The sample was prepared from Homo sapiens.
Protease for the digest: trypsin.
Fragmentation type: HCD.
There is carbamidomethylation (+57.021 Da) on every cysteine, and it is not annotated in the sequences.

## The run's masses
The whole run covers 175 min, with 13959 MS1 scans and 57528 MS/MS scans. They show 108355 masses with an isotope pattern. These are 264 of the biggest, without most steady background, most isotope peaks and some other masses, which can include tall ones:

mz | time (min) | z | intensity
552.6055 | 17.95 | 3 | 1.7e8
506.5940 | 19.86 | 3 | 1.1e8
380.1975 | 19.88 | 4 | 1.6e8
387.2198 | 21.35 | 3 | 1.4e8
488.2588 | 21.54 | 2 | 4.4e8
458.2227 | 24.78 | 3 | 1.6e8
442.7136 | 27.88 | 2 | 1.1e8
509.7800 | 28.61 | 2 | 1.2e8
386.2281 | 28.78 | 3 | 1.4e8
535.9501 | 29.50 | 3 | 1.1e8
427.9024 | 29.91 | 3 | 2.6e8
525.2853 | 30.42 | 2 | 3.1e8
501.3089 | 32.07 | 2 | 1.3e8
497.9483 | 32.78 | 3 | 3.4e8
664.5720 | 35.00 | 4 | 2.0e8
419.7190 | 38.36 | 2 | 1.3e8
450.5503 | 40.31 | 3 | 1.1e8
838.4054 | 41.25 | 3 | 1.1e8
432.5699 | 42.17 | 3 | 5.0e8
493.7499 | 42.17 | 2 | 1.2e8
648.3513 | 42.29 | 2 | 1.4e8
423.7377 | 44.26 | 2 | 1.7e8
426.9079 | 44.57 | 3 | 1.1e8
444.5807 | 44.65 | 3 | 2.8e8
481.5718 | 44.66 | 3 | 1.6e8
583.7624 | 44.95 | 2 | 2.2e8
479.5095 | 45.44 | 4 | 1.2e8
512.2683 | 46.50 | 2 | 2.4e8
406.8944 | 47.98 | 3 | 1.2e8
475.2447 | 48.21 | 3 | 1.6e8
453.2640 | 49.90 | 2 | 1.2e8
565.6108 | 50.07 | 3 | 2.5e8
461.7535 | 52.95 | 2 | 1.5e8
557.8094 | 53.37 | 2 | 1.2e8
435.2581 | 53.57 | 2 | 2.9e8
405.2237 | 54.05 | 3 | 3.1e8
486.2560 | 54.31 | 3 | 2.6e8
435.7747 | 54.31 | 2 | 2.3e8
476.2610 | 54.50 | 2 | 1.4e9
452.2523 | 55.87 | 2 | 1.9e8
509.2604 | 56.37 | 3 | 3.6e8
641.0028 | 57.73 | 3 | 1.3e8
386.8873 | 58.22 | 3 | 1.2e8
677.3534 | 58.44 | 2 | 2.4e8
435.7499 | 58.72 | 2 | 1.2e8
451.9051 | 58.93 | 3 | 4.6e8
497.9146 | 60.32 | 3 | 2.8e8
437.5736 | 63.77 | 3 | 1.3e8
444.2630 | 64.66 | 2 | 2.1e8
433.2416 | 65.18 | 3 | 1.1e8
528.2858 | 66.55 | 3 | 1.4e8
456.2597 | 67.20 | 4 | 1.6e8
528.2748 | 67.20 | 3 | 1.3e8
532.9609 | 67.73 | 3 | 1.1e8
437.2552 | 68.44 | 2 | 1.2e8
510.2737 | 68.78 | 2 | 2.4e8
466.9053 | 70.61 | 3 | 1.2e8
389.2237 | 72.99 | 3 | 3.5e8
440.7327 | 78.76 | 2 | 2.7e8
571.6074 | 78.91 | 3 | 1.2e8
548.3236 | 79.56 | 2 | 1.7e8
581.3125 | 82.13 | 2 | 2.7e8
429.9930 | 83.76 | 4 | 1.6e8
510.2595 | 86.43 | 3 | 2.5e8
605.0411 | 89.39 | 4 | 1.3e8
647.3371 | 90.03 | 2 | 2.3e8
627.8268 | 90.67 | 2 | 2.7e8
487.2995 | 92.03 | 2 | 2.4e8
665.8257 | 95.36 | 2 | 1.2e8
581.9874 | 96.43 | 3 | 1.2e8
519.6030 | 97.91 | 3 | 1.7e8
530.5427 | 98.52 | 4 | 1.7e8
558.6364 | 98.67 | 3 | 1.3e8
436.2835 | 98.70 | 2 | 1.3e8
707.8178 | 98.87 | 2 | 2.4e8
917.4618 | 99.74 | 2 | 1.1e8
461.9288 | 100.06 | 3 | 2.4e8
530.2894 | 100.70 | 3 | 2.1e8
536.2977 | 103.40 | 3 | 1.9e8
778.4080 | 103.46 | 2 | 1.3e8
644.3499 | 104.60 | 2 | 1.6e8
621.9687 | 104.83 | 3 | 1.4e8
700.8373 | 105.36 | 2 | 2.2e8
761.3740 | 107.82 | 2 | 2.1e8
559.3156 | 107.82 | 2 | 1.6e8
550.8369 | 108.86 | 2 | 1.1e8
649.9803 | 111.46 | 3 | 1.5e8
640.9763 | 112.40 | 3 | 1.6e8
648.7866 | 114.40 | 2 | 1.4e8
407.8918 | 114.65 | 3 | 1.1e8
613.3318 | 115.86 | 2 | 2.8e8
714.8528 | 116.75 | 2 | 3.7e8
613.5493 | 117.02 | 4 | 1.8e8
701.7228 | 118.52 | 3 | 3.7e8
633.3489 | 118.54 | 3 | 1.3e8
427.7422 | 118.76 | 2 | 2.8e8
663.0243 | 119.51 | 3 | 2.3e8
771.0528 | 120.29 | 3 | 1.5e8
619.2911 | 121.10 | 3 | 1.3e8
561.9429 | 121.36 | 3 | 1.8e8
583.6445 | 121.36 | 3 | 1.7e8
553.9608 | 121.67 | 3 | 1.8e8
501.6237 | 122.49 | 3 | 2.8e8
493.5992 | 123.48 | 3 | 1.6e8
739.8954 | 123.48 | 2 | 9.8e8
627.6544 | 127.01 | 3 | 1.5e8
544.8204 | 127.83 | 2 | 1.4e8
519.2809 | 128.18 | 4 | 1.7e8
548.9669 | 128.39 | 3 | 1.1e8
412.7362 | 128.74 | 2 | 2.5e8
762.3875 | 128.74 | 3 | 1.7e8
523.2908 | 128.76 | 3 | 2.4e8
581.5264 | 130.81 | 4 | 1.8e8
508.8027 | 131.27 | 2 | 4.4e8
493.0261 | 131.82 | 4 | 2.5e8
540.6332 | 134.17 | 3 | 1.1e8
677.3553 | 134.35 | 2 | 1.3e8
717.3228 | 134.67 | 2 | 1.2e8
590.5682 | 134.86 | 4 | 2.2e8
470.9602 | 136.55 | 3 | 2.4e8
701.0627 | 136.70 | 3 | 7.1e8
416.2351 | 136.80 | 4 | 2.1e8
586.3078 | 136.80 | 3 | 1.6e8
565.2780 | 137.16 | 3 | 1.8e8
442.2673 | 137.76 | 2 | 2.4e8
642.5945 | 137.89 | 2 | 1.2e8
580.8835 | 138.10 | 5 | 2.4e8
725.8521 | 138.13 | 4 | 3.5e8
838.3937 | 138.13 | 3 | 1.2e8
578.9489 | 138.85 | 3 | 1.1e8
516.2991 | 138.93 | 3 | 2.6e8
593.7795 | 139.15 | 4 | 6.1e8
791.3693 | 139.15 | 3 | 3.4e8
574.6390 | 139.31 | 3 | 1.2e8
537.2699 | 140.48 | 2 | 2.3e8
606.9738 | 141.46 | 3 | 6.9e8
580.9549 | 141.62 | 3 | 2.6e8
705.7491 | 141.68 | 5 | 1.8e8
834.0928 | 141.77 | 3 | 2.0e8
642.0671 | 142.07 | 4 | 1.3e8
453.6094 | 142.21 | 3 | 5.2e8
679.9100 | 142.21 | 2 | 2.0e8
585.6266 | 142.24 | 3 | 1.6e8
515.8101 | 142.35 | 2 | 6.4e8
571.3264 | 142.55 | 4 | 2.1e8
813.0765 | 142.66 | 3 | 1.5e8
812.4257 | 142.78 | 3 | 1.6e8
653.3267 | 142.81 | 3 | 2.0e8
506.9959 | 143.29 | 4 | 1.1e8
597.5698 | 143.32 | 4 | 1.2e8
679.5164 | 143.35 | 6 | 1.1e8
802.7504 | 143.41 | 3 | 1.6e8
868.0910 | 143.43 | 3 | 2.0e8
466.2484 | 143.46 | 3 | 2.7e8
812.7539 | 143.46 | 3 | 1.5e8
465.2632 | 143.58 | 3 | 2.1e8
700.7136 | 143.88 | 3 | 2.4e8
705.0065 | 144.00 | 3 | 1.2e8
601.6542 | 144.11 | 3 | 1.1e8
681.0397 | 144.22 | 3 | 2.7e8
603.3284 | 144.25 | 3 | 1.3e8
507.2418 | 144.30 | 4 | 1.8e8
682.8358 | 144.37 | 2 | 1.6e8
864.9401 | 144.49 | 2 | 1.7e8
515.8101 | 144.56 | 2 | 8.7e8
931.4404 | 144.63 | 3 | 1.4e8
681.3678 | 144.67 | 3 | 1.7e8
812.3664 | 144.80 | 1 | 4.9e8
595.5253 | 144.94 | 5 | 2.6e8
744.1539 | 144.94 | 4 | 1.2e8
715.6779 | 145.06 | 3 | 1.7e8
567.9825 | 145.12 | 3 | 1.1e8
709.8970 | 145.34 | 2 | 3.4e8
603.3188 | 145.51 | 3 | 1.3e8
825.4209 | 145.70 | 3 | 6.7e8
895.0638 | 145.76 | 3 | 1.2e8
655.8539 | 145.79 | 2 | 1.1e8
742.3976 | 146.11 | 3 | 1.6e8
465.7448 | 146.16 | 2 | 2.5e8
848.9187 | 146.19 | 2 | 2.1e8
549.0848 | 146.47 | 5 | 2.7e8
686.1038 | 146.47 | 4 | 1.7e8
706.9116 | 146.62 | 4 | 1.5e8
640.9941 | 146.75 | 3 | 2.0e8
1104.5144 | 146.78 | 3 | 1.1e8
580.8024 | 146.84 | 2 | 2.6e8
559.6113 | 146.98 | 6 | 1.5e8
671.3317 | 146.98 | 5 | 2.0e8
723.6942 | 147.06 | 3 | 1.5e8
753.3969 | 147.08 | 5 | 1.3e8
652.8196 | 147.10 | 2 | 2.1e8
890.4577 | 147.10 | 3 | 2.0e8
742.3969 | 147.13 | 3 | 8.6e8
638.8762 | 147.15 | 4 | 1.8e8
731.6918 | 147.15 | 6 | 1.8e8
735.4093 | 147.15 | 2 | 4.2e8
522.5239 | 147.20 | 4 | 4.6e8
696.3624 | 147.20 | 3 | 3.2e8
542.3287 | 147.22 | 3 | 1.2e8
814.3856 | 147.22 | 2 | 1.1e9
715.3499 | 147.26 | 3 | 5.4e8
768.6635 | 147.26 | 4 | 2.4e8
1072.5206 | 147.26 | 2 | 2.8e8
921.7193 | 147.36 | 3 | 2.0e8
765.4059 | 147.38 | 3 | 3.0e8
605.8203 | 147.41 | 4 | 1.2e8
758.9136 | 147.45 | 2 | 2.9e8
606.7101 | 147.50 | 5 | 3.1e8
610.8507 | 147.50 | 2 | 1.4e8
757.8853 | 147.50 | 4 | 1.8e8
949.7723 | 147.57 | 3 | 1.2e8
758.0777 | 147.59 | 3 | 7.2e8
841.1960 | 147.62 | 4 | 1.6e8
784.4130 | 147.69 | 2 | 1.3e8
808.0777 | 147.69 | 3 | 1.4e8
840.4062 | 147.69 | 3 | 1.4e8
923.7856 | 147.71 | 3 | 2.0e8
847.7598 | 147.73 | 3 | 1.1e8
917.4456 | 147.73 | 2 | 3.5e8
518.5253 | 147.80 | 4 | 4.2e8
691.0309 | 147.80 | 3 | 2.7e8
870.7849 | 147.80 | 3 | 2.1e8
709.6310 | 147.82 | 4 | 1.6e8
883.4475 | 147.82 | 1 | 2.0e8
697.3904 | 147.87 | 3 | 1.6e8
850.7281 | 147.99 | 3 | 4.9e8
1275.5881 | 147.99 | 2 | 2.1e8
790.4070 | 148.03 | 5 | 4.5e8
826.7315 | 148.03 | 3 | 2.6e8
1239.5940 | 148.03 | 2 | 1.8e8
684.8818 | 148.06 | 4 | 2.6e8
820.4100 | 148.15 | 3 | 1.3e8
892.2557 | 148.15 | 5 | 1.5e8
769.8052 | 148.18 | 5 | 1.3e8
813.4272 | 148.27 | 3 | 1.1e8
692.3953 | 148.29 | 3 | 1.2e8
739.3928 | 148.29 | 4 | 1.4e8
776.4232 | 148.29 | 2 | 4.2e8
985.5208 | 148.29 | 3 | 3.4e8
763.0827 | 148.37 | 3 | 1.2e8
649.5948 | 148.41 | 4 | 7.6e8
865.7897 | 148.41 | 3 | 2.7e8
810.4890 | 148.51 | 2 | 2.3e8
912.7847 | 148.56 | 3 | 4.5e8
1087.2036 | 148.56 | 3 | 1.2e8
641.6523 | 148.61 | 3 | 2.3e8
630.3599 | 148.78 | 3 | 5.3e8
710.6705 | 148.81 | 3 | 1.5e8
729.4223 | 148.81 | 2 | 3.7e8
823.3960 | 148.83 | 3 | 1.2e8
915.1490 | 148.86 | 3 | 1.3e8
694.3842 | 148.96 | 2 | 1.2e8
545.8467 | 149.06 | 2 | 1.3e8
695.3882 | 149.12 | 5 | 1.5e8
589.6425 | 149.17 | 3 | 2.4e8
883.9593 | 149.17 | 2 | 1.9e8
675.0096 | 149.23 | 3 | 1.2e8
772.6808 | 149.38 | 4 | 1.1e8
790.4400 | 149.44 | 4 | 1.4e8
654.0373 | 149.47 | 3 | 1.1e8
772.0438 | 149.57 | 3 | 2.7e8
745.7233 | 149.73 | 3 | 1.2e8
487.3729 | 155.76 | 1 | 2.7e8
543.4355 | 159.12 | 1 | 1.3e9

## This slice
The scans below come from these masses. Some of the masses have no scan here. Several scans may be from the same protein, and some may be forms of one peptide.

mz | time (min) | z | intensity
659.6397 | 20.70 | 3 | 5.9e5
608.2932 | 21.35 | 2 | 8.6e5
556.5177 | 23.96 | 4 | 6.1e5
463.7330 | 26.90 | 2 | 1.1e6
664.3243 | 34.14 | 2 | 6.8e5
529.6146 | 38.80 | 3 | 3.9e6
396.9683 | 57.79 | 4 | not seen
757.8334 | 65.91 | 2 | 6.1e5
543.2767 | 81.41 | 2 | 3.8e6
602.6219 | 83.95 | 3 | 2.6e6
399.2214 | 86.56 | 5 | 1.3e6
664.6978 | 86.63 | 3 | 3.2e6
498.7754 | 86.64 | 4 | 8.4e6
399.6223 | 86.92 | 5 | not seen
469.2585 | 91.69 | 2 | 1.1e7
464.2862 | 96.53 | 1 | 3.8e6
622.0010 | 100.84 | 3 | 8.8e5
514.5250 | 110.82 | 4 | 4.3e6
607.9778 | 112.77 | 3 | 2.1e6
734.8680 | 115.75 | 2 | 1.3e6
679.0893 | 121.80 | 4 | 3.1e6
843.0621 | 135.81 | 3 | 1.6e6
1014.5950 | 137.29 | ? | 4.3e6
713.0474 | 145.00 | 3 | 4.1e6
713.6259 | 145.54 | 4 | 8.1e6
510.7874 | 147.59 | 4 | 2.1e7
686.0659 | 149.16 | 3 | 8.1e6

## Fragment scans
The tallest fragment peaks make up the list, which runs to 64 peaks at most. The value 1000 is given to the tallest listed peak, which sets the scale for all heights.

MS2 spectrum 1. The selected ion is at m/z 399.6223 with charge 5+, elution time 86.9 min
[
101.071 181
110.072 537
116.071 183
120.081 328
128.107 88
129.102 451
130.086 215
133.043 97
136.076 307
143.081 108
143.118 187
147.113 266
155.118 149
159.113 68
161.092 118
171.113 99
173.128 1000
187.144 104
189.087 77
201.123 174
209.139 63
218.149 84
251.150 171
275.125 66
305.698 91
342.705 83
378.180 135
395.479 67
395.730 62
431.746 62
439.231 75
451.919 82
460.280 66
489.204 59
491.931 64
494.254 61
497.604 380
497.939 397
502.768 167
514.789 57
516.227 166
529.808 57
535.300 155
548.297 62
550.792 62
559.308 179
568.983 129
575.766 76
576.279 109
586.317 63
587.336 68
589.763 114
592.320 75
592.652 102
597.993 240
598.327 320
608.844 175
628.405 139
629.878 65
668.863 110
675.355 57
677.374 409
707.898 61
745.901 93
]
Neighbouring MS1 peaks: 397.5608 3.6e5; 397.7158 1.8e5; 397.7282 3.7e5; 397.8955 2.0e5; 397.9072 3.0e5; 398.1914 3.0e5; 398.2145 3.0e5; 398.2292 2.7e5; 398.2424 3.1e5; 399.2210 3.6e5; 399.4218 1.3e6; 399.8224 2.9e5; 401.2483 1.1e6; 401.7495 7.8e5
Assignments:
| m/z | ion |
|---|---|
| 101.071 | immonium Q |
| 110.072 | immonium H |
| 129.102 | y1-H2O+ |
| 130.086 | y1-NH3+ |
| 133.043 | immonium C(cam) |
| 147.113 | y1+ |
| 161.092 | internal ST-CO |
| 173.128 | a2+ |
| 189.087 | internal ST |
| 201.123 | b2+ |
| 218.149 | y2+ |
| 251.150 | internal LH |
| 275.125 | internal HH |
| 378.180 | y3+ |
| 439.231 | internal STLH |
| 451.919 | y11+++ |
| 494.254 | y8-NH3++ |
| 497.604 | y12+++ |
| 497.939 | y12+++ 13C |
| 502.768 | y8++ |
| 535.300 | y13+++ |
| 550.792 | y9-NH3++ |
| 559.308 | y9++ |
| 568.983 | y14+++ |
| 592.320 | b15+++ |
| 592.652 | b15+++ 13C |
| 597.993 | y15+++ |
| 598.327 | y15+++ 13C |
| 608.844 | y10++ |
| 668.863 | y11-NH3++ |
| 677.374 | y11++ |
| 745.901 | y12++ |
Best hit: TVSTLHHVLQRTIQCAK via the M+2 peak (very high, 99%)
From: Pyridoxal kinase (PDXK, O00764)

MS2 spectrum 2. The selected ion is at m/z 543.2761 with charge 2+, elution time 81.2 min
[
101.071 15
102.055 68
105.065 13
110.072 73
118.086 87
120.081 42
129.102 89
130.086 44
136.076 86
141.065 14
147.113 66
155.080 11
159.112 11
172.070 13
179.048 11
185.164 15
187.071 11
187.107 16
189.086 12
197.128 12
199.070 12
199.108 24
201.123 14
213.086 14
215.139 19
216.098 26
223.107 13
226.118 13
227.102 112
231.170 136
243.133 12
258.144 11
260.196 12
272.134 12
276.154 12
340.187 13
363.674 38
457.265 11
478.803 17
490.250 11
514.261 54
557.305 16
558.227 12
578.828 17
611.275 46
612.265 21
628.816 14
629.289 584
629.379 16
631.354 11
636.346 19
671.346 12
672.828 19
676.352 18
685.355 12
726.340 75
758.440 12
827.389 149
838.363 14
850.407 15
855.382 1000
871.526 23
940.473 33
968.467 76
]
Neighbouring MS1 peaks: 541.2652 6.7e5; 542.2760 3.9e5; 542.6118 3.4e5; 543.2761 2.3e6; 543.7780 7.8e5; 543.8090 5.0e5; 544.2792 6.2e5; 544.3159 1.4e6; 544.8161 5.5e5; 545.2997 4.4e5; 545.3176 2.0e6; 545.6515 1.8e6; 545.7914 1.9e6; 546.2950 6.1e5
Assignments:
| m/z | ion |
|---|---|
| 102.055 | immonium E |
| 118.086 | y1+ |
| 199.108 | internal PE-CO |
| 213.086 | internal DP |
| 215.139 | internal IE-CO |
| 227.102 | internal PE |
| 231.170 | y2+ |
| 243.133 | internal IE |
| 272.134 | b2+ |
| 340.187 | internal PEI |
| 363.674 | b6++ |
| 457.265 | y4+ |
| 514.261 | b4+ |
| 611.275 | b5-H2O+ |
| 612.265 | b5-NH3+ |
| 629.289 | b5+ |
| 726.340 | b6+ |
| 827.389 | a7+ |
| 838.363 | b7-NH3+ |
| 855.382 | b7+ |
| 940.473 | a8+ |
| 968.467 | b8+ |
Best hit: RDIEDPEIV (very high, 99%)
From: Pyridoxal kinase (PDXK, O00764)

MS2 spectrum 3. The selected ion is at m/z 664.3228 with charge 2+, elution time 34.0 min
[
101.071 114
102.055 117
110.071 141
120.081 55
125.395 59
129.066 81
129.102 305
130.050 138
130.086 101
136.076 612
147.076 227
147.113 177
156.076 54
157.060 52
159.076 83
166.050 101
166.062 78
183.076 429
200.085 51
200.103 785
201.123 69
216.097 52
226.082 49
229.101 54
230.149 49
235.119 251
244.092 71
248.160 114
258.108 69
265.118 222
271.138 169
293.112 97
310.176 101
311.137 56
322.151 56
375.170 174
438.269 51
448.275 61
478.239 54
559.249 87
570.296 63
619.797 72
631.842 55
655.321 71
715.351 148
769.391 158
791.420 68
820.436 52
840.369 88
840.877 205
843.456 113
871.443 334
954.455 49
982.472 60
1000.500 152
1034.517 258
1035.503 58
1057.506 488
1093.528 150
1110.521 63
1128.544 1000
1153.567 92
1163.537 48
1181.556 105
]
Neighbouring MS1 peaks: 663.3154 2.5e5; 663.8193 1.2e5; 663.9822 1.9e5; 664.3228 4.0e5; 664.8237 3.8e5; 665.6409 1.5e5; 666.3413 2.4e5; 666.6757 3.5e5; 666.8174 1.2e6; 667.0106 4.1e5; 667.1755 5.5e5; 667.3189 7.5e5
Assignments:
| m/z | ion |
|---|---|
| 101.071 | immonium Q |
| 102.055 | immonium E |
| 129.066 | y1-H2O+ |
| 130.050 | y1-NH3+ |
| 147.076 | y1+ |
| 183.076 | b2-NH3+ |
| 200.103 | b2+ |
| 226.082 | internal GEG-H2O |
| 229.101 | internal PM |
| 244.092 | internal GEG |
| 258.108 | internal AGE |
| 271.138 | b3+ |
| 311.137 | b4-NH3+ |
| 375.170 | y3+ |
| 559.249 | y5+ |
| 619.797 | y12-H2O++ |
| 655.321 | prec-H2O++ |
| 715.351 | y6+ |
| 769.391 | b8+ |
| 871.443 | y8+ |
| 982.472 | y9-H2O+ |
| 1000.500 | y9+ |
| 1057.506 | y10+ |
| 1110.521 | y11-H2O+ |
| 1128.544 | y11+ |
| 1153.567 | a12+ |
| 1181.556 | b12+ |
Best hit: AQAGEGVRPSPMQ (very high, 99%)
From: Pyridoxal kinase (PDXK, O00764)

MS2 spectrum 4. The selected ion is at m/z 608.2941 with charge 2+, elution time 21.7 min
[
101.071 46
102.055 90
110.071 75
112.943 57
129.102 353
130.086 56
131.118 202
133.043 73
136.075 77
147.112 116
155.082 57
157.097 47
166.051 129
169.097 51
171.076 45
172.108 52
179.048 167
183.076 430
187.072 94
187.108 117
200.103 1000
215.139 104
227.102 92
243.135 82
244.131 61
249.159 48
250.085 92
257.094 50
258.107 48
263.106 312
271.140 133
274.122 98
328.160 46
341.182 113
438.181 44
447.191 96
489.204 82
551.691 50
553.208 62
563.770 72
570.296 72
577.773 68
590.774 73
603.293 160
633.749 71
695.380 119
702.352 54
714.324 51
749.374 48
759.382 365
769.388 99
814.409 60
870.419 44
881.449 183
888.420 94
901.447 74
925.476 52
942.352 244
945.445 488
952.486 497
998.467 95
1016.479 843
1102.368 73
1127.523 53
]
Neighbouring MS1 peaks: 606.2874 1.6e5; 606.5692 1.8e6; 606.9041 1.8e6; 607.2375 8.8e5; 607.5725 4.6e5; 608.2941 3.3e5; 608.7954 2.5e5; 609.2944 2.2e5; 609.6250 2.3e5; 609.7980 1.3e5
Compared with scan 3, the neutral mass is about 112.06 Da lighter. The peaks in common include scan 3's b2+, b3+ and b8+. Shifted by that mass: scan 3's y3+ to 263.106 (y2+ here), y5+ to 447.191 (y4+ here), y6+ to 603.293 (y5+ here), y8+ to 759.382 (y7+ here), y10+ to 945.445 (y9+ here).
Assignments:
| m/z | ion |
|---|---|
| 101.071 | immonium Q |
| 102.055 | immonium E |
| 129.102 | internal GV-CO |
| 157.097 | internal GV |
| 166.051 | y1+ |
| 172.108 | a2+ |
| 183.076 | b2-NH3+ |
| 187.072 | internal GE |
| 200.103 | b2+ |
| 258.107 | internal AGE |
| 263.106 | y2+ |
| 271.140 | b3+ |
| 328.160 | b4+ |
| 447.191 | y4+ |
| 563.770 | y11-H2O++ |
| 603.293 | y5+ |
| 695.380 | y7-CH4SO+ |
| 702.352 | y6+ |
| 759.382 | y7+ |
| 769.388 | b8+ |
| 870.419 | y8-H2O+ |
| 881.449 | y9-CH4SO+ |
| 888.420 | y8+ |
| 945.445 | y9+ |
| 952.486 | y10-CH4SO+ |
| 998.467 | y10-H2O+ |
| 1016.479 | y10+ |
| 1127.523 | y11-NH3+ |
Best hit: AQAGEGVRPSPM[Oxidation] (very high, 98%)
From: Pyridoxal kinase (PDXK, O00764)

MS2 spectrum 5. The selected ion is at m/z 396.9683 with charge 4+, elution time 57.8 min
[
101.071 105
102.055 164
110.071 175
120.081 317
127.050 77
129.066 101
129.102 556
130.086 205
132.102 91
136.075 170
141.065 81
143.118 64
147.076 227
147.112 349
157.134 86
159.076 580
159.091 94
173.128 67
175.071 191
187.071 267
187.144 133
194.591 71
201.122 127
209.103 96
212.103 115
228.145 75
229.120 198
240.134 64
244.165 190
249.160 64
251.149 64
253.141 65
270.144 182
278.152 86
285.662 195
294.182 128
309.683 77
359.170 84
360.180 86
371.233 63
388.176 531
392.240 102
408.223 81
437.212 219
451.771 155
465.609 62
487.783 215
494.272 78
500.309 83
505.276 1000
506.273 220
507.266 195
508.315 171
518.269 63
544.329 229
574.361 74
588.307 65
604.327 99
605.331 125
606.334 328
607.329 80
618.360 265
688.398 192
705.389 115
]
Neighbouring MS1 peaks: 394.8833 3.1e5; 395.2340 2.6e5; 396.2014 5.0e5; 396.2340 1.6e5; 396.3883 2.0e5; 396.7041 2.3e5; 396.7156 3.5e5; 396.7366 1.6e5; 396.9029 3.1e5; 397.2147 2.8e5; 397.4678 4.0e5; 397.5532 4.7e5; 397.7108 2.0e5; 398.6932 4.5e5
Assignments:
| m/z | ion |
|---|---|
| 129.102 | y1-H2O+ |
| 130.086 | y1-NH3+ |
| 147.112 | y1+ |
| 194.591 | b3++ |
| 228.145 | b2+ |
| 244.165 | y2+ |
| 360.180 | a3+ |
| 388.176 | b3+ |
| 392.240 | y7-H2O++ |
| 494.272 | y9++ |
| 505.276 | y13+++ |
| 688.398 | y6+ |
Best hit: ARCPLDALNTTKPK (very high, 99%)
From: 5'-AMP-activated protein kinase catalytic subunit alpha-2 (PRKAA2, P54646)

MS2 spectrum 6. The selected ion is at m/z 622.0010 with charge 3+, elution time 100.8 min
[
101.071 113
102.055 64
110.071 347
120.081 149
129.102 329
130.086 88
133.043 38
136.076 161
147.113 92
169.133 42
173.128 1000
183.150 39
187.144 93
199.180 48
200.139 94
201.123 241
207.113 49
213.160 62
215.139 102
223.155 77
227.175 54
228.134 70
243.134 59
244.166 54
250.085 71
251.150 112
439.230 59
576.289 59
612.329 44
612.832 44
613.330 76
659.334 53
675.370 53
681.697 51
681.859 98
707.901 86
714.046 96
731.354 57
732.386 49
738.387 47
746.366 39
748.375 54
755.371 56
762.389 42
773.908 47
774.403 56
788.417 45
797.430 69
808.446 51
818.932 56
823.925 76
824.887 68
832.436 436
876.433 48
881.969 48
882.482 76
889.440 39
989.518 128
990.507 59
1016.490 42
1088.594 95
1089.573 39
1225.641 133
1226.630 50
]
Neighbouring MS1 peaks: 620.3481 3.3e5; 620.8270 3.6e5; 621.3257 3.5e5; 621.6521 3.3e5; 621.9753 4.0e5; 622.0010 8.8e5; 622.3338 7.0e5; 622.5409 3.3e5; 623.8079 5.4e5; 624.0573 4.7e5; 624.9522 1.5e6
Assignments:
| m/z | ion |
|---|---|
| 101.071 | immonium Q |
| 110.071 | immonium H |
| 133.043 | immonium C(cam) |
| 173.128 | a2+ |
| 187.144 | internal TL-CO |
| 201.123 | b2+ |
| 213.160 | internal VL |
| 215.139 | internal TL |
| 223.155 | internal LH-CO |
| 250.085 | y2+ |
| 251.150 | internal LH |
| 439.230 | internal STLH |
| 613.330 | y10++ |
| 681.859 | y11++ |
| 731.354 | y6-NH3+ |
| 748.375 | y6+ |
| 823.925 | y14-NH3++ |
| 832.436 | y14++ |
| 876.433 | y7+ |
| 881.969 | y15++ |
| 989.518 | y8+ |
| 1088.594 | y9+ |
| 1225.641 | y10+ |
Best hit: TVSTLHHVLQRTIQCA (very high, 99%)
From: Pyridoxal kinase (PDXK, O00764)

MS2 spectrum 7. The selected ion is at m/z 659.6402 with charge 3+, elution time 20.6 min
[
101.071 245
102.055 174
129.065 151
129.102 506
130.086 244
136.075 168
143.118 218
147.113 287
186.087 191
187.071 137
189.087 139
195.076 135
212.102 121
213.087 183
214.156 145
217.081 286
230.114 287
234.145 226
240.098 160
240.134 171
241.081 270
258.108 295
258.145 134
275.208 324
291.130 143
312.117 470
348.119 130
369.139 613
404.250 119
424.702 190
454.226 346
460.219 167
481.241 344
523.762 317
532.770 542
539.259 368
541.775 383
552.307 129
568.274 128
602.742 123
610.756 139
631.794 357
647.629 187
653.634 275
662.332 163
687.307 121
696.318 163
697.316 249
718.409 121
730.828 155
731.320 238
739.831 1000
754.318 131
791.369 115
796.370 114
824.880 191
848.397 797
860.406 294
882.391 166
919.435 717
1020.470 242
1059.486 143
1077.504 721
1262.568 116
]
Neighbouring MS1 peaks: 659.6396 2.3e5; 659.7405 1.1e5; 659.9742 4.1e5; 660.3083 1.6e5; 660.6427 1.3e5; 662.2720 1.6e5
Assignments:
| m/z | ion |
|---|---|
| 101.071 | a1+ |
| 102.055 | immonium E |
| 129.065 | internal AG |
| 129.102 | y1-H2O+ |
| 130.086 | y1-NH3+ |
| 147.113 | y1+ |
| 186.087 | internal GQ |
| 187.071 | internal EG |
| 189.087 | internal SE-CO |
| 217.081 | internal SE |
| 230.114 | a2+ |
| 240.098 | b2-H2O+ |
| 241.081 | b2-NH3+ |
| 258.108 | b2+ |
| 258.145 | y4-H2O++ |
| 275.208 | y2+ |
| 312.117 | b3-NH3+ |
| 369.139 | b4-NH3+ |
| 404.250 | y3+ |
| 424.702 | y7++ |
| 460.219 | y8++ |
| 481.241 | b5-H2O+ |
| 539.259 | y10++ |
| 568.274 | b6-H2O+ |
| 631.794 | y12++ |
| 653.634 | prec-H2O+++ |
| 662.332 | y5+ |
| 687.307 | y13-H2O++ |
| 696.318 | y13++ |
| 697.316 | b7-H2O+ |
| 730.828 | y14-H2O++ |
| 731.320 | y14-NH3++ |
| 739.831 | y14++ |
| 791.369 | y6+ |
| 796.370 | y15++ |
| 824.880 | y16++ |
| 848.397 | y7+ |
| 860.406 | y17++ |
| 882.391 | b9-H2O+ |
| 919.435 | y8+ |
| 1020.470 | y9+ |
| 1059.486 | y10-H2O+ |
| 1077.504 | y10+ |
| 1262.568 | y12+ |
Best hit: QEAGISEGQGTAGEEEEKK (very high, 99%)
From: Density-regulated protein (DENR, O43583)

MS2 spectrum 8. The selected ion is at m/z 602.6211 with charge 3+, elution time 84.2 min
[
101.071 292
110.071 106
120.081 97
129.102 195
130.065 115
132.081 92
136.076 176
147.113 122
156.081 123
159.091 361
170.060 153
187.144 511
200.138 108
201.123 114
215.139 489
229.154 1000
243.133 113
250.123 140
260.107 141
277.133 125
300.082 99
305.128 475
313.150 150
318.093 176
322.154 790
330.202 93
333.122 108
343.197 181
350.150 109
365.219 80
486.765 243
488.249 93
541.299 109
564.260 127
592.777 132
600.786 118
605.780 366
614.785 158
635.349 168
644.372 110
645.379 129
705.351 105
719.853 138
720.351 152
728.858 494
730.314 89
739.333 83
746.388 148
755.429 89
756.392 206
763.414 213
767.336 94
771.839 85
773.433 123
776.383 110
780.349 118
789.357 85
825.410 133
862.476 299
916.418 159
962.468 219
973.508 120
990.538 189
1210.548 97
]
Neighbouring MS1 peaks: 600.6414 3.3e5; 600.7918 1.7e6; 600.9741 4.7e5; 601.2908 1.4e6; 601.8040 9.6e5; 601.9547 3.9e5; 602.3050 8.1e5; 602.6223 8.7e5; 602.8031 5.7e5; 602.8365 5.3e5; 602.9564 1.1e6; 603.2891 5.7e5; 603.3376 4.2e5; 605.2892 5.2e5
Assignments:
| m/z | ion |
|---|---|
| 110.071 | immonium H |
| 136.076 | immonium Y |
| 159.091 | immonium W |
| 229.154 | y2+ |
| 313.150 | internal PNT |
| 322.154 | a2+ |
| 330.202 | y3+ |
| 350.150 | b2+ |
| 541.299 | y5+ |
| 719.853 | y12-H2O++ |
| 720.351 | y12-NH3++ |
| 728.858 | y12++ |
| 730.314 | b11-NH3++ |
| 756.392 | internal PEVRHH |
| 780.349 | b12-H2O++ |
| 789.357 | b12++ |
Best hit: WYPEVRHHCPNTPI (moderate, 70%) / none of these (very low, 30%)
From: Ras-related C3 botulinum toxin substrate 1 (RAC1, P63000), if the peptide is right

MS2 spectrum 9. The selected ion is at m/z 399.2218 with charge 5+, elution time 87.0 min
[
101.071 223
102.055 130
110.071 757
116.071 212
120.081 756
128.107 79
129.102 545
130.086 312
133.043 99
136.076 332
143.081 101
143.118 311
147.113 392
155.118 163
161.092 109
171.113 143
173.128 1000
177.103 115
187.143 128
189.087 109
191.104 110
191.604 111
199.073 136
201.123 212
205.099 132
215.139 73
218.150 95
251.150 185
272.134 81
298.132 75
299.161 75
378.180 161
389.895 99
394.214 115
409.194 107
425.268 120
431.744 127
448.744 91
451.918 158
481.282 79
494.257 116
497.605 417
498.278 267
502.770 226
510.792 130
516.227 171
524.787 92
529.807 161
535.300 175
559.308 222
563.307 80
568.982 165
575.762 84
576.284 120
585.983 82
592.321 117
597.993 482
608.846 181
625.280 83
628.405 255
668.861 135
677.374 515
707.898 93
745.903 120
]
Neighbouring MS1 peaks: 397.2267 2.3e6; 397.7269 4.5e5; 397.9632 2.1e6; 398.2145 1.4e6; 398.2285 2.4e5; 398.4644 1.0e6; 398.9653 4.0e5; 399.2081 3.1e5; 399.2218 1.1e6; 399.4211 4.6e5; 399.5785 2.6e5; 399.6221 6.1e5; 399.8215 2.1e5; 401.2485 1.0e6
Relative to scan 6, this peptide measures about 128.09 Da heavier. Recurring here: that scan's b2+. Shifted by that mass, divided by the ion's charge: scan 6's y2+ to 378.180 (y3+ here), y10++ to 677.374 (y11++ here), y11++ to 745.903 (y12++ here).
Assignments:
| m/z | ion |
|---|---|
| 101.071 | immonium Q |
| 110.071 | immonium H |
| 129.102 | y1-H2O+ |
| 130.086 | y1-NH3+ |
| 133.043 | immonium C(cam) |
| 147.113 | y1+ |
| 161.092 | internal ST-CO |
| 173.128 | a2+ |
| 187.143 | internal TL-CO |
| 189.087 | internal ST |
| 201.123 | b2+ |
| 215.139 | internal TL |
| 218.150 | y2+ |
| 251.150 | internal LH |
| 378.180 | y3+ |
| 451.918 | y11+++ |
| 494.257 | y8-NH3++ |
| 497.605 | y12+++ |
| 502.770 | y8++ |
| 535.300 | y13+++ |
| 559.308 | y9++ |
| 568.982 | y14+++ |
| 592.321 | b15+++ |
| 597.993 | y15+++ |
| 608.846 | y10++ |
| 668.861 | y11-NH3++ |
| 677.374 | y11++ |
| 745.903 | y12++ |
Best hit: TVSTLHHVLQRTIQCAK (very high, 99%)
From: Pyridoxal kinase (PDXK, O00764)

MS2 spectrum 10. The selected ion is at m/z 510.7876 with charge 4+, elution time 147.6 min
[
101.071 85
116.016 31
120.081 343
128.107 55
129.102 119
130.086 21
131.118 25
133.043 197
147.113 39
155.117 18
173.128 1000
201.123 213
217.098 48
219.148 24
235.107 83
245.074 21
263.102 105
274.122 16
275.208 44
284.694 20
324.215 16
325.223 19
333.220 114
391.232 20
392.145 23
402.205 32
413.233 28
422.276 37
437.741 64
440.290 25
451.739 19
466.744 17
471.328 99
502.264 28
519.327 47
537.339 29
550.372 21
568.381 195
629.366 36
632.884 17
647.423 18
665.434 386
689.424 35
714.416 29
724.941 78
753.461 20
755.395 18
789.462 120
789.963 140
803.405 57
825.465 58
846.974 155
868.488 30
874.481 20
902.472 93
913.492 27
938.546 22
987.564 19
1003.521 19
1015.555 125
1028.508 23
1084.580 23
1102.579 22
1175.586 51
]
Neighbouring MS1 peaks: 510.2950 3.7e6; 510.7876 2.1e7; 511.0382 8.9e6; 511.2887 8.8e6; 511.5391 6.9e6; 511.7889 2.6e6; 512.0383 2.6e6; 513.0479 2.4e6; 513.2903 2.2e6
Assignments:
| m/z | ion |
|---|---|
| 120.081 | immonium F |
| 129.102 | y1-H2O+ |
| 130.086 | y1-NH3+ |
| 133.043 | immonium C(cam) |
| 147.113 | y1+ |
| 173.128 | a2+ |
| 201.123 | b2+ |
| 235.107 | internal FD-CO |
| 245.074 | internal DE |
| 263.102 | internal FD |
| 274.122 | internal LC |
| 275.208 | y2+ |
| 284.694 | y5++ |
| 325.223 | internal PVK |
| 333.220 | y6++ |
| 391.232 | internal PPPV |
| 392.145 | internal FDE |
| 413.233 | y7++ |
| 422.276 | internal PPVK |
| 466.744 | b8++ |
| 471.328 | y4+ |
| 502.264 | b9++ |
| 519.327 | internal PPPVK |
| 568.381 | y5+ |
| 632.884 | y11++ |
| 665.434 | y6+ |
| 689.424 | y12++ |
| 724.941 | y13++ |
| 789.462 | y14++ |
| 789.963 | y14++ 13C |
| 825.465 | y7+ |
| 846.974 | y15++ |
| 938.546 | y8+ |
| 1003.521 | b9+ |
| 1084.580 | b10-H2O+ |
| 1102.579 | b10+ |
Best hit: TVFDEAIRAVLCPPPVKK (very high, 99%)
From: Ras-related C3 botulinum toxin substrate 1 (RAC1, P63000) (or a close relative)

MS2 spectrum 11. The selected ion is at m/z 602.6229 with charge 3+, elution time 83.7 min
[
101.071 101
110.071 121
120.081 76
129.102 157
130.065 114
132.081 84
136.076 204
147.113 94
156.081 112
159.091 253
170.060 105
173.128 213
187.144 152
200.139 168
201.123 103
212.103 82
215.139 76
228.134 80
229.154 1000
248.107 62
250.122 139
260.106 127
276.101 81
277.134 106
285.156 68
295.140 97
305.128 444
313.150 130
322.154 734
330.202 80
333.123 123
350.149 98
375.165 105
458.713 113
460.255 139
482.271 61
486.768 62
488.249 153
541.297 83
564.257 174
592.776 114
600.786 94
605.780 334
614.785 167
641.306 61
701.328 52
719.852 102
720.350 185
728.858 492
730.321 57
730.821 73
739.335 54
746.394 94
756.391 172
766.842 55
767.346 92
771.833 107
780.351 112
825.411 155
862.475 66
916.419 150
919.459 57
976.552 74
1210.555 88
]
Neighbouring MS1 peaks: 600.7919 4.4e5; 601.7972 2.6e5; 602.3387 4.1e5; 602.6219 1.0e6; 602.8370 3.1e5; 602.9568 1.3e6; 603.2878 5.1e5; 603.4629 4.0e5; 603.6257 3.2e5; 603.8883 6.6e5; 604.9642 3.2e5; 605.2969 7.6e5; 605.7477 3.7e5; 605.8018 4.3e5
Assignments:
| m/z | ion |
|---|---|
| 110.071 | immonium H |
| 136.076 | immonium Y |
| 159.091 | immonium W |
| 229.154 | y2+ |
| 295.140 | internal PNT-H2O |
| 313.150 | internal PNT |
| 322.154 | a2+ |
| 330.202 | y3+ |
| 350.149 | b2+ |
| 482.271 | internal PEVR |
| 541.297 | y5+ |
| 701.328 | y6+ |
| 719.852 | y12-H2O++ |
| 720.350 | y12-NH3++ |
| 728.858 | y12++ |
| 730.321 | b11-NH3++ |
| 730.821 | b11-NH3++ 13C |
| 756.391 | internal PEVRHH |
| 780.351 | b12-H2O++ |
Best hit: WYPEVRHHCPNTPI (moderate, 80%) / none of these (very low, 20%)
From: Ras-related C3 botulinum toxin substrate 1 (RAC1, P63000), if the peptide is right

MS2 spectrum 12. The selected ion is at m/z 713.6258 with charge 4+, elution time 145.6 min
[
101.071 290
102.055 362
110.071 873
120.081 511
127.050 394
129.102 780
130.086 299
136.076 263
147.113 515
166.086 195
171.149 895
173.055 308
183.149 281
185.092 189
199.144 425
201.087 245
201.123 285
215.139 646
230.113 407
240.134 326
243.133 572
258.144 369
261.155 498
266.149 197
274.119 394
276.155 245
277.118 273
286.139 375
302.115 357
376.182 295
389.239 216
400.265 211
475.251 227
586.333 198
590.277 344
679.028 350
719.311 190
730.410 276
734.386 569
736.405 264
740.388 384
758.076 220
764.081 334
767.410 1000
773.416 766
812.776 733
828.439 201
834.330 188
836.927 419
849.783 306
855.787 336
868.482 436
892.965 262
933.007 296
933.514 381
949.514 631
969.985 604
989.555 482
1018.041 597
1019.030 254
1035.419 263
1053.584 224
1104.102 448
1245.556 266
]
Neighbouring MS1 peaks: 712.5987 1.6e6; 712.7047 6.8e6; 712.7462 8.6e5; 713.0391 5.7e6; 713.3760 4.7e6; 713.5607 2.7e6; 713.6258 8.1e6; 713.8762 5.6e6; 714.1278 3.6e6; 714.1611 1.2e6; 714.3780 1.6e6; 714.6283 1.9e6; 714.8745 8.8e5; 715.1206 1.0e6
Assignments:
| m/z | ion |
|---|---|
| 101.071 | immonium Q |
| 102.055 | immonium E |
| 110.071 | immonium H |
| 129.102 | y1-H2O+ |
| 130.086 | y1-NH3+ |
| 147.113 | y1+ |
| 173.055 | b2+ |
| 258.144 | a3+ |
| 276.155 | y2+ |
| 286.139 | b3+ |
| 389.239 | y3+ |
| 736.405 | y19+++ |
| 812.776 | y21+++ |
| 855.787 | y22+++ |
| 868.482 | y15++ |
| 933.007 | y16++ |
| 933.514 | y16++ 13C |
| 989.555 | y17++ |
| 1053.584 | y18++ |
| 1104.102 | y19++ |
Best hit: GDLETQTQLEHARIGELEQSLLLEK via the M+1 peak (high, 90%)
From: CAP-Gly domain-containing linker protein 2 (CLIP2, Q9UDT6)

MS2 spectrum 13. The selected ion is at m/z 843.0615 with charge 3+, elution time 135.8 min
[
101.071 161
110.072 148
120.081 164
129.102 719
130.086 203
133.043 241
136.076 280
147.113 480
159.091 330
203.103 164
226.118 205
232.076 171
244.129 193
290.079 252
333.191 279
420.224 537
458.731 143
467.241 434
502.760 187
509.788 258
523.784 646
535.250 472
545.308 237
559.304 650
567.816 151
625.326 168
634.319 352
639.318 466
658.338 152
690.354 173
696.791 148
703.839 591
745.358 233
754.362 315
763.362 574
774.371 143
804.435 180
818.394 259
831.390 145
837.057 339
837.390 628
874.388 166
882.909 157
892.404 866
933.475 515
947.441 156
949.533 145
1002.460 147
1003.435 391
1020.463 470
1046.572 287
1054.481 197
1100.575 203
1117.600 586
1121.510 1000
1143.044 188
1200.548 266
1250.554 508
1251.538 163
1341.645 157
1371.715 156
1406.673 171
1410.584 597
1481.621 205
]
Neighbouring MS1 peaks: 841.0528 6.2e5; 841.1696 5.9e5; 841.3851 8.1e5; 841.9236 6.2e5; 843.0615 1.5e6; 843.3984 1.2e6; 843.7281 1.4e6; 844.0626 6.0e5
Assignments: none
Best hit: no confident match

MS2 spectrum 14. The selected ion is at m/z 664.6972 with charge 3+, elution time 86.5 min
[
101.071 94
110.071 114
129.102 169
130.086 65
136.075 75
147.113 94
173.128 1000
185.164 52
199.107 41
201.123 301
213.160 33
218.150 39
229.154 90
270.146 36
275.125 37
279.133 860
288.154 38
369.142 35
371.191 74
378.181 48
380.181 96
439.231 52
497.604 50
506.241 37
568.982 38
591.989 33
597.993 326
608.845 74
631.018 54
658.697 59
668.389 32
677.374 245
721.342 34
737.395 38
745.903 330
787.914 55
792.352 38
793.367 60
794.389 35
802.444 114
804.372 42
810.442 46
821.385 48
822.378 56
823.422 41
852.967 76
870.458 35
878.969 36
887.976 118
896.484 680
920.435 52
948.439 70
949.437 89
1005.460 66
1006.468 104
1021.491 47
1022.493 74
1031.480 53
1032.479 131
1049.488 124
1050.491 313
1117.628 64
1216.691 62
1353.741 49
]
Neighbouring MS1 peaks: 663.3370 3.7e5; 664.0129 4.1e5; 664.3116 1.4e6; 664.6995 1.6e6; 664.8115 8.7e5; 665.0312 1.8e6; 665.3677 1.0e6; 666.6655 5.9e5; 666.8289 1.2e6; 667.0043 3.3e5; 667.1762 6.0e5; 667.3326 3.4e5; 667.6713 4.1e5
The same neutral mass as scan 9, in a different charge state. Shared peaks include scan 9's y1+, y2+, y3+, y10++, y11++, y12++, y14+++ and y15+++.
Assignments:
| m/z | ion |
|---|---|
| 101.071 | immonium Q |
| 110.071 | immonium H |
| 129.102 | y1-H2O+ |
| 130.086 | y1-NH3+ |
| 147.113 | y1+ |
| 173.128 | a2+ |
| 185.164 | internal VL-CO |
| 201.123 | b2+ |
| 213.160 | internal VL |
| 218.150 | y2+ |
| 270.146 | b3-H2O+ |
| 275.125 | internal HH |
| 288.154 | b3+ |
| 371.191 | b4-H2O+ |
| 378.181 | y3+ |
| 439.231 | internal STLH |
| 506.241 | y4+ |
| 568.982 | y14+++ |
| 597.993 | y15+++ |
| 608.845 | y10++ |
| 631.018 | y16+++ |
| 658.697 | prec-H2O+++ |
| 677.374 | y11++ |
| 737.395 | y12-NH3++ |
| 745.903 | y12++ |
| 802.444 | y13++ |
| 852.967 | y14++ |
| 878.969 | b15-H2O++ |
| 887.976 | b15++ |
| 896.484 | y15++ |
| 1216.691 | y10+ |
| 1353.741 | y11+ |
Best hit: TVSTLHHVLQRTIQCAK (very high, 99%)
From: Pyridoxal kinase (PDXK, O00764)

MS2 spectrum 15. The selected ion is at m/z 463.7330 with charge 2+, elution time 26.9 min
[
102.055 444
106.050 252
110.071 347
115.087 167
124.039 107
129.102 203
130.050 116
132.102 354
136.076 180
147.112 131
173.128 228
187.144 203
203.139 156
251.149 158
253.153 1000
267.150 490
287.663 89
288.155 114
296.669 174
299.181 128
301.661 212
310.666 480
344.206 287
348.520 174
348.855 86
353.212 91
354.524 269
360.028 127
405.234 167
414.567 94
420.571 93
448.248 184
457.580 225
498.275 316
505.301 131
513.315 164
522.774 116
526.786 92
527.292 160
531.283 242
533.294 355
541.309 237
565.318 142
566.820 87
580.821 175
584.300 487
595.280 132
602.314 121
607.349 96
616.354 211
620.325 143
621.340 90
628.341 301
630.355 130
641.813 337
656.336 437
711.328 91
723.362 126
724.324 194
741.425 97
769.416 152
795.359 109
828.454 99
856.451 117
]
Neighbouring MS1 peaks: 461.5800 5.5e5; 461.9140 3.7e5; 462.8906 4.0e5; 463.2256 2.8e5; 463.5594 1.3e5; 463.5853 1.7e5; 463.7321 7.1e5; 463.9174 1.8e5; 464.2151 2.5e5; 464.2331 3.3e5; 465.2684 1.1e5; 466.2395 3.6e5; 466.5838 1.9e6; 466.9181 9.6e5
Assignments:
| m/z | ion |
|---|---|
| 102.055 | immonium E |
| 110.071 | immonium H |
| 132.102 | y1+ |
| 203.139 | y2+ |
| 251.149 | b2+ |
| 595.280 | b5+ |
| 724.324 | b6+ |
| 795.359 | b7+ |
Best hit: IHSQEEAL (low, 55%) / none of these (low, 45%)
From: Pyridoxal kinase (PDXK, O00764), if the peptide is right

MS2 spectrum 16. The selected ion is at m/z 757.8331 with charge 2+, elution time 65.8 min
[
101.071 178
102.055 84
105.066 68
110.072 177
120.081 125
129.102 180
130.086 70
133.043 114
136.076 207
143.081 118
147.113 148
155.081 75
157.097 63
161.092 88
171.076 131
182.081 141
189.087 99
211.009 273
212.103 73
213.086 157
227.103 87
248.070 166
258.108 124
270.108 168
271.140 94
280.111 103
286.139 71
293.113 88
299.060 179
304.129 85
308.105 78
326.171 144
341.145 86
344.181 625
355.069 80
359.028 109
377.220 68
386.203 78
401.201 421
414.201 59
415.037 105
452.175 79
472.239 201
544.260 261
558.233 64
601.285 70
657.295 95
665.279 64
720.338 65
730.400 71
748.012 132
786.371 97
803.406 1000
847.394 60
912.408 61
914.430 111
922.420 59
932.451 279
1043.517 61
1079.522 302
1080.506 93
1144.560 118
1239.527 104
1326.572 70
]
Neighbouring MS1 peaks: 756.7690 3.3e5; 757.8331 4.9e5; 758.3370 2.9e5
Assignments:
| m/z | ion |
|---|---|
| 101.071 | immonium Q |
| 102.055 | immonium E |
| 120.081 | immonium F |
| 129.102 | y1-H2O+ |
| 130.086 | y1-NH3+ |
| 133.043 | immonium C(cam) |
| 147.113 | y1+ |
| 161.092 | a2+ |
| 171.076 | b2-H2O+ |
| 189.087 | b2+ |
| 258.108 | b3-H2O+ |
| 341.145 | internal EPN |
| 377.220 | y3+ |
| 558.233 | internal PNSQM |
| 786.371 | y7-NH3+ |
| 803.406 | y7+ |
| 914.430 | y8-H2O+ |
| 932.451 | y8+ |
| 1079.522 | y9+ |
| 1239.527 | y10+ |
| 1326.572 | y11+ |
Best hit: TSSCFEPNSQMVK (very high, 99%)
From: Tubulin alpha-8 chain (TUBA8, Q9NY65)

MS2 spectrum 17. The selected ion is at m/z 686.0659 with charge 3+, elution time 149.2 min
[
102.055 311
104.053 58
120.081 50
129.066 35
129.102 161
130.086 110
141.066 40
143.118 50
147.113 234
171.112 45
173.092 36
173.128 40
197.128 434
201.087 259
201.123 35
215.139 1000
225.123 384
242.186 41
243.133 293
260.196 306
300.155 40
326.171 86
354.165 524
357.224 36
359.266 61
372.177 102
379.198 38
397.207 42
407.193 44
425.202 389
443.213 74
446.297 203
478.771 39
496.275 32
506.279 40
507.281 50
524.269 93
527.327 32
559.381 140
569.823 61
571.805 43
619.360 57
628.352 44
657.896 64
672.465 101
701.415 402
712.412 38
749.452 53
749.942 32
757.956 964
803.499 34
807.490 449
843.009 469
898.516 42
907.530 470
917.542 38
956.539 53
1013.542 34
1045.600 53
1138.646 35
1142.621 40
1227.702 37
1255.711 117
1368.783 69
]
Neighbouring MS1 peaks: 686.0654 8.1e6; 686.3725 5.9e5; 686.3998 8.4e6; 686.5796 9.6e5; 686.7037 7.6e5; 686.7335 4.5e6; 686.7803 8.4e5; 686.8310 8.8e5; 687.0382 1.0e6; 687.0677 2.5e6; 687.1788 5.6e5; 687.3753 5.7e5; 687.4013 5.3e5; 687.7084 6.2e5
Assignments:
| m/z | ion |
|---|---|
| 102.055 | a1+ |
| 104.053 | immonium M |
| 129.066 | internal GA |
| 129.102 | y1-H2O+ |
| 130.086 | y1-NH3+ |
| 143.118 | internal AV-CO |
| 147.113 | y1+ |
| 171.112 | internal AV |
| 173.092 | internal EA-CO |
| 173.128 | internal LS-CO |
| 201.087 | internal EA |
| 201.123 | internal LS |
| 215.139 | a2+ |
| 225.123 | b2-H2O+ |
| 242.186 | y2-H2O+ |
| 243.133 | b2+ |
| 260.196 | y2+ |
| 300.155 | internal EAV |
| 354.165 | b3-H2O+ |
| 357.224 | internal LSR |
| 359.266 | y3+ |
| 372.177 | b3+ |
| 425.202 | b4-H2O+ |
| 443.213 | b4+ |
| 446.297 | y4+ |
| 524.269 | b5-H2O+ |
| 559.381 | y5+ |
| 657.896 | y12++ |
| 672.465 | y6+ |
| 701.415 | y13++ |
| 757.956 | y14++ |
| 803.499 | y7+ |
| 807.490 | y15++ |
| 843.009 | y16++ |
| 907.530 | y17++ |
| 917.542 | y8+ |
| 1045.600 | y10+ |
Best hit: ELEAVLSRLGANMLISVLK (very high, 99%)
From: Methionyl-tRNA formyltransferase, mitochondrial (MTFMT, Q96DP5)

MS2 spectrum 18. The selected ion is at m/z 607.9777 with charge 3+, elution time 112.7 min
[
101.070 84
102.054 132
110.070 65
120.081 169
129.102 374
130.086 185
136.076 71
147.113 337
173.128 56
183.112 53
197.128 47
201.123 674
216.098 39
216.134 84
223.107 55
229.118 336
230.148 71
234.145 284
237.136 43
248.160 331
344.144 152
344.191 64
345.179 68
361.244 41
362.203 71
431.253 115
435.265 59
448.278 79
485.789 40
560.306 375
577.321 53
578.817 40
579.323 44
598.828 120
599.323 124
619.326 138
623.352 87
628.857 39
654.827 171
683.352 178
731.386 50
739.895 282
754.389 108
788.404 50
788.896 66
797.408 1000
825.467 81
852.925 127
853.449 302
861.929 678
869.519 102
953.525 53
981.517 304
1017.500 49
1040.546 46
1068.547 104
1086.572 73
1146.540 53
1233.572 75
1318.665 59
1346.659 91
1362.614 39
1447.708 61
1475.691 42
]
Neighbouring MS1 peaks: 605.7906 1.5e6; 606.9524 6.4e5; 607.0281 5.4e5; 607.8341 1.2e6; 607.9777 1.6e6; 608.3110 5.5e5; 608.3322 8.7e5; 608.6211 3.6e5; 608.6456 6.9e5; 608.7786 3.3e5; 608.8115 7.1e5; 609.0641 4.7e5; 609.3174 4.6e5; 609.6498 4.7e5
Assignments:
| m/z | ion |
|---|---|
| 101.070 | immonium Q |
| 102.054 | immonium E |
| 120.081 | immonium F |
| 129.102 | y1-H2O+ |
| 130.086 | y1-NH3+ |
| 147.113 | y1+ |
| 201.123 | a2+ |
| 229.118 | b2+ |
| 230.148 | y2-H2O+ |
| 248.160 | y2+ |
| 344.144 | b3+ |
| 361.244 | y3+ |
| 431.253 | y4-NH3+ |
| 448.278 | y4+ |
| 577.321 | y5+ |
| 619.326 | y10++ |
| 683.352 | y11++ |
| 731.386 | y12-NH3++ |
| 739.895 | y12++ |
| 788.404 | y13-H2O++ |
| 788.896 | y13-NH3++ |
| 797.408 | y13++ |
| 852.925 | y14-H2O++ |
| 861.929 | y14++ |
Best hit: VEDLQFRVEEESITK (very high, 99%)
From: CAP-Gly domain-containing linker protein 2 (CLIP2, Q9UDT6) (or a close relative)

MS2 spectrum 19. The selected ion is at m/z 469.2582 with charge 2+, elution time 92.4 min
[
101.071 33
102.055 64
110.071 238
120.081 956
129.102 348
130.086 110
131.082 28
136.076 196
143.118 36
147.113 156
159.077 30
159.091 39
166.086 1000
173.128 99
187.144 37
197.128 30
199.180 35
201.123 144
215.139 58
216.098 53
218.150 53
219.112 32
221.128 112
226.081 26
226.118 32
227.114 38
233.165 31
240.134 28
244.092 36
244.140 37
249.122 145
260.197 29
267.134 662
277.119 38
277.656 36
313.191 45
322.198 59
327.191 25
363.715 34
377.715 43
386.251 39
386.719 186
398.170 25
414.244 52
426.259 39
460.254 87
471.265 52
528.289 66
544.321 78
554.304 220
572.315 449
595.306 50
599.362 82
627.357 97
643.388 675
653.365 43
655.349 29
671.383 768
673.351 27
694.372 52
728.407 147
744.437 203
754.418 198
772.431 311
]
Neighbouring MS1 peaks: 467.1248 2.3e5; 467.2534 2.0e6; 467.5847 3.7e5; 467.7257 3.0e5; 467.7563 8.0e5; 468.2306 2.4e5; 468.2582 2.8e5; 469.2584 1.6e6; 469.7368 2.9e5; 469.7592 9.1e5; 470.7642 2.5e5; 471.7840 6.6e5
Assignments: none
Best hit: no reliable match

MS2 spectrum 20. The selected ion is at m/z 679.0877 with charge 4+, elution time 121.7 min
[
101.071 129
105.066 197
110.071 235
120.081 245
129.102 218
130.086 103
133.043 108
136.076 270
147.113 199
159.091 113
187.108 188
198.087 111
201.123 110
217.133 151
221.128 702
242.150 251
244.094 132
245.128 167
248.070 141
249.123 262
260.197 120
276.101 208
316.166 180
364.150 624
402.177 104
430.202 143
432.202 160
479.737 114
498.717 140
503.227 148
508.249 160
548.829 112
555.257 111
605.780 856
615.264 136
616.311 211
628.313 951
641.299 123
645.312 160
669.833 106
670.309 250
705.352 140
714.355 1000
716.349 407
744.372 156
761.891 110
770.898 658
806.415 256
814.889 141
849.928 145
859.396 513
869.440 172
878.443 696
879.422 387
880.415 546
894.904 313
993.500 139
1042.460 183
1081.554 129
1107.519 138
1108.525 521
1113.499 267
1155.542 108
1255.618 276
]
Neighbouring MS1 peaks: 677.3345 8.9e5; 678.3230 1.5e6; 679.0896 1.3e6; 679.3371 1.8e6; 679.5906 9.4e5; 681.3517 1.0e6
Assignments:
| m/z | ion |
|---|---|
| 101.071 | immonium Q |
| 110.071 | immonium H |
| 129.102 | y1-H2O+ |
| 130.086 | y1-NH3+ |
| 133.043 | immonium C(cam) |
| 147.113 | y1+ |
| 242.150 | b2+ |
| 244.094 | internal QD |
| 248.070 | internal CS |
| 260.197 | y2+ |
| 402.177 | b3+ |
| 503.227 | b4+ |
| 616.311 | b5+ |
| 628.313 | y11++ |
| 669.833 | y12-H2O++ |
| 705.352 | y13-H2O++ |
| 714.355 | y13++ |
| 744.372 | b6+ |
| 761.891 | y14-H2O++ |
| 770.898 | y14++ |
| 806.415 | y15++ |
| 849.928 | y16++ |
| 859.396 | b7+ |
| 869.440 | y17-H2O++ |
| 878.443 | y17++ |
| 1155.542 | b11-H2O+ |
| 1255.618 | y11+ |
Best hit: IQCTLQDVGSALATPCSSAREAHLK (very high, 99%)
From: Corrinoid adenosyltransferase MMAB (MMAB, Q96EY8)

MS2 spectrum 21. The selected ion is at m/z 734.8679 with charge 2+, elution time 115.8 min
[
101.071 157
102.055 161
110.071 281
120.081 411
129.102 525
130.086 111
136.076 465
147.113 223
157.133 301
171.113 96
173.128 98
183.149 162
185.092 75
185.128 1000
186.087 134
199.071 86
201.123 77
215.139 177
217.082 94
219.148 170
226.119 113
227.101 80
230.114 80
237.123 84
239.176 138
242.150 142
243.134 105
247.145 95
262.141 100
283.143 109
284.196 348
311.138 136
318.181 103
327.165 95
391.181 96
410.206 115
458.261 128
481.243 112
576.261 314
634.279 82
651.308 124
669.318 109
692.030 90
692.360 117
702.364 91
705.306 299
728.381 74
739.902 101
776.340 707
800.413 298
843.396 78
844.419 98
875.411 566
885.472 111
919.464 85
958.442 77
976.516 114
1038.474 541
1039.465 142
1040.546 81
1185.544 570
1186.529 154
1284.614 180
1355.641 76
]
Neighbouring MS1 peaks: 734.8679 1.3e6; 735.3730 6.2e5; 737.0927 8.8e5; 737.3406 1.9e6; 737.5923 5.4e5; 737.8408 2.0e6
Assignments:
| m/z | ion |
|---|---|
| 101.071 | immonium Q |
| 102.055 | immonium E |
| 120.081 | immonium F |
| 129.102 | y1-H2O+ |
| 130.086 | y1-NH3+ |
| 136.076 | immonium Y |
| 147.113 | y1+ |
| 157.133 | a2+ |
| 171.113 | internal AV |
| 185.128 | b2+ |
| 186.087 | internal GQ |
| 219.148 | internal VF-CO |
| 247.145 | internal VF |
| 262.141 | y2+ |
| 283.143 | internal FY-CO |
| 284.196 | b3+ |
| 311.138 | internal FY |
| 318.181 | internal AVF |
| 391.181 | y3+ |
| 410.206 | internal VFY |
| 481.243 | internal AVFY |
| 576.261 | y5+ |
| 669.318 | y12-H2O++ |
| 705.306 | y6+ |
| 776.340 | y7+ |
| 875.411 | y8+ |
| 1038.474 | y9+ |
| 1185.544 | y10+ |
| 1284.614 | y11+ |
| 1355.641 | y12+ |
Best hit: IAVFYVAEGQEDK (very high, 99%)
From: Ral GTPase-activating protein subunit alpha-1 (RALGAPA1, Q6GYQ0)

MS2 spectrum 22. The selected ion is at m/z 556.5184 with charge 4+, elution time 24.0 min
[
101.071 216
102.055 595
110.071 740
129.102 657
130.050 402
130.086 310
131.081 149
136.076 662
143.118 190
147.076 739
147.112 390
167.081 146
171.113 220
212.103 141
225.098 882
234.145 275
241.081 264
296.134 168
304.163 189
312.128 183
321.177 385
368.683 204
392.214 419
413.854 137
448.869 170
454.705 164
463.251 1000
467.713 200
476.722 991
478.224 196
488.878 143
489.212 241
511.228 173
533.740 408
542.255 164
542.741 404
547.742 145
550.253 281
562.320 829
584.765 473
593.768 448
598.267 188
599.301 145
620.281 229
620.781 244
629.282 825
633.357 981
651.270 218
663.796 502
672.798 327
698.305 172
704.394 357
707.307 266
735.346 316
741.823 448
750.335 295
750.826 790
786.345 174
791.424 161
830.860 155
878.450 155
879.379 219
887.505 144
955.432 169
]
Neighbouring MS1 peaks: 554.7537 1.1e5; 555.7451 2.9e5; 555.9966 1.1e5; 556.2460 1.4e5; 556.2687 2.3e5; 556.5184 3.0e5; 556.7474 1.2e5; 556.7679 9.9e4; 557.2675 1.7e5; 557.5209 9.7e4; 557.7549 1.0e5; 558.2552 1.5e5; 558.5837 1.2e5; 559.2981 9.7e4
Assignments:
| m/z | ion |
|---|---|
| 110.071 | immonium H |
| 129.102 | y1-H2O+ |
| 130.086 | y1-NH3+ |
| 143.118 | internal AV-CO |
| 147.112 | y1+ |
| 171.113 | internal AV |
| 225.098 | b2+ |
| 234.145 | y2+ |
| 312.128 | b3+ |
| 321.177 | y3+ |
| 392.214 | y4+ |
| 448.869 | b14+++ |
| 463.251 | y5+ |
| 550.253 | b11++ |
| 562.320 | y6+ |
| 584.765 | b12-H2O++ |
| 593.768 | b12++ |
| 620.281 | b13-H2O++ |
| 620.781 | b13-NH3++ |
| 629.282 | b13++ |
| 633.357 | y7+ |
| 663.796 | b14-H2O++ |
| 672.798 | b14++ |
| 704.394 | y8+ |
| 707.307 | b15-H2O++ |
| 735.346 | y17++ |
| 750.826 | b16-H2O++ |
| 786.345 | b17-H2O++ |
| 791.424 | y9+ |
| 830.860 | b18++ |
| 878.450 | y10+ |
Best hit: HSSPMGRTSTGSASSSAAVAASSK via the M+1 peak (very high, 99%)
From: CAP-Gly domain-containing linker protein 2 (CLIP2, Q9UDT6)

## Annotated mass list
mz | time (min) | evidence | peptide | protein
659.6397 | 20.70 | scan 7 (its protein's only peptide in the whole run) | QEAGISEGQGTAGEEEEKK | DENR (rests on one peptide)
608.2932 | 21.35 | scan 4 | AQAGEGVRPSPM[Oxidation] | PDXK
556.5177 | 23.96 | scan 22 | HSSPMGRTSTGSASSSAAVAASSK via the M+1 peak | CLIP2
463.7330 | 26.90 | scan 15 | IHSQEEAL (uncertain) | PDXK, if the peptide is right
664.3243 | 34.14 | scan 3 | AQAGEGVRPSPMQ | PDXK
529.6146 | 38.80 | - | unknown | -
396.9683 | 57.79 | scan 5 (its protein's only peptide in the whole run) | ARCPLDALNTTKPK | PRKAA2 (rests on one peptide)
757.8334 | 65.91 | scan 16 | TSSCFEPNSQMVK | TUBA8
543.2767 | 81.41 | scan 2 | RDIEDPEIV | PDXK
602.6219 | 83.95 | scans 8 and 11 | WYPEVRHHCPNTPI (uncertain) | RAC1, if the peptide is right
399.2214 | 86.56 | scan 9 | TVSTLHHVLQRTIQCAK | PDXK
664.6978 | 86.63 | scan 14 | TVSTLHHVLQRTIQCAK | PDXK
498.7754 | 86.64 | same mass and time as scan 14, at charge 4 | TVSTLHHVLQRTIQCAK | PDXK
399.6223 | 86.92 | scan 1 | TVSTLHHVLQRTIQCAK via the M+2 peak | PDXK
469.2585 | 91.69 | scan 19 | unknown | -
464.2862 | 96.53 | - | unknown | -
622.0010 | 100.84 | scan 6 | TVSTLHHVLQRTIQCA | PDXK
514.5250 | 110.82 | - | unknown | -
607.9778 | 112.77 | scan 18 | VEDLQFRVEEESITK | CLIP2 (or a close relative)
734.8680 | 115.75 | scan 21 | IAVFYVAEGQEDK | RALGAPA1
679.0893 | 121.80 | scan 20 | IQCTLQDVGSALATPCSSAREAHLK | MMAB
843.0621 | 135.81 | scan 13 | unknown | -
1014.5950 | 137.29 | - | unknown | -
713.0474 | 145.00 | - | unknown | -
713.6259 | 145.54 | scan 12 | GDLETQTQLEHARIGELEQSLLLEK via the M+1 peak | CLIP2
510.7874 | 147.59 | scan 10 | TVFDEAIRAVLCPPPVKK | RAC1 (or a close relative)
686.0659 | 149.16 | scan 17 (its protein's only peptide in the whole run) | ELEAVLSRLGANMLISVLK | MTFMT (rests on one peptide)

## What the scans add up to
- Scans 1, 2, 3, 4, 6, 9 and 14: 5 peptides of Pyridoxal kinase (PDXK, O00764). These scans cover residues 259-288 and 298-306 of its 312 residues. Scan 15 may belong here too.
- Scans 12, 18 and 22: 3 peptides of CAP-Gly domain-containing linker protein 2 (CLIP2, Q9UDT6). These scans cover residues 16-39 and 442-481 of its 1046 residues. 1 of the peptides could also come from a close relative.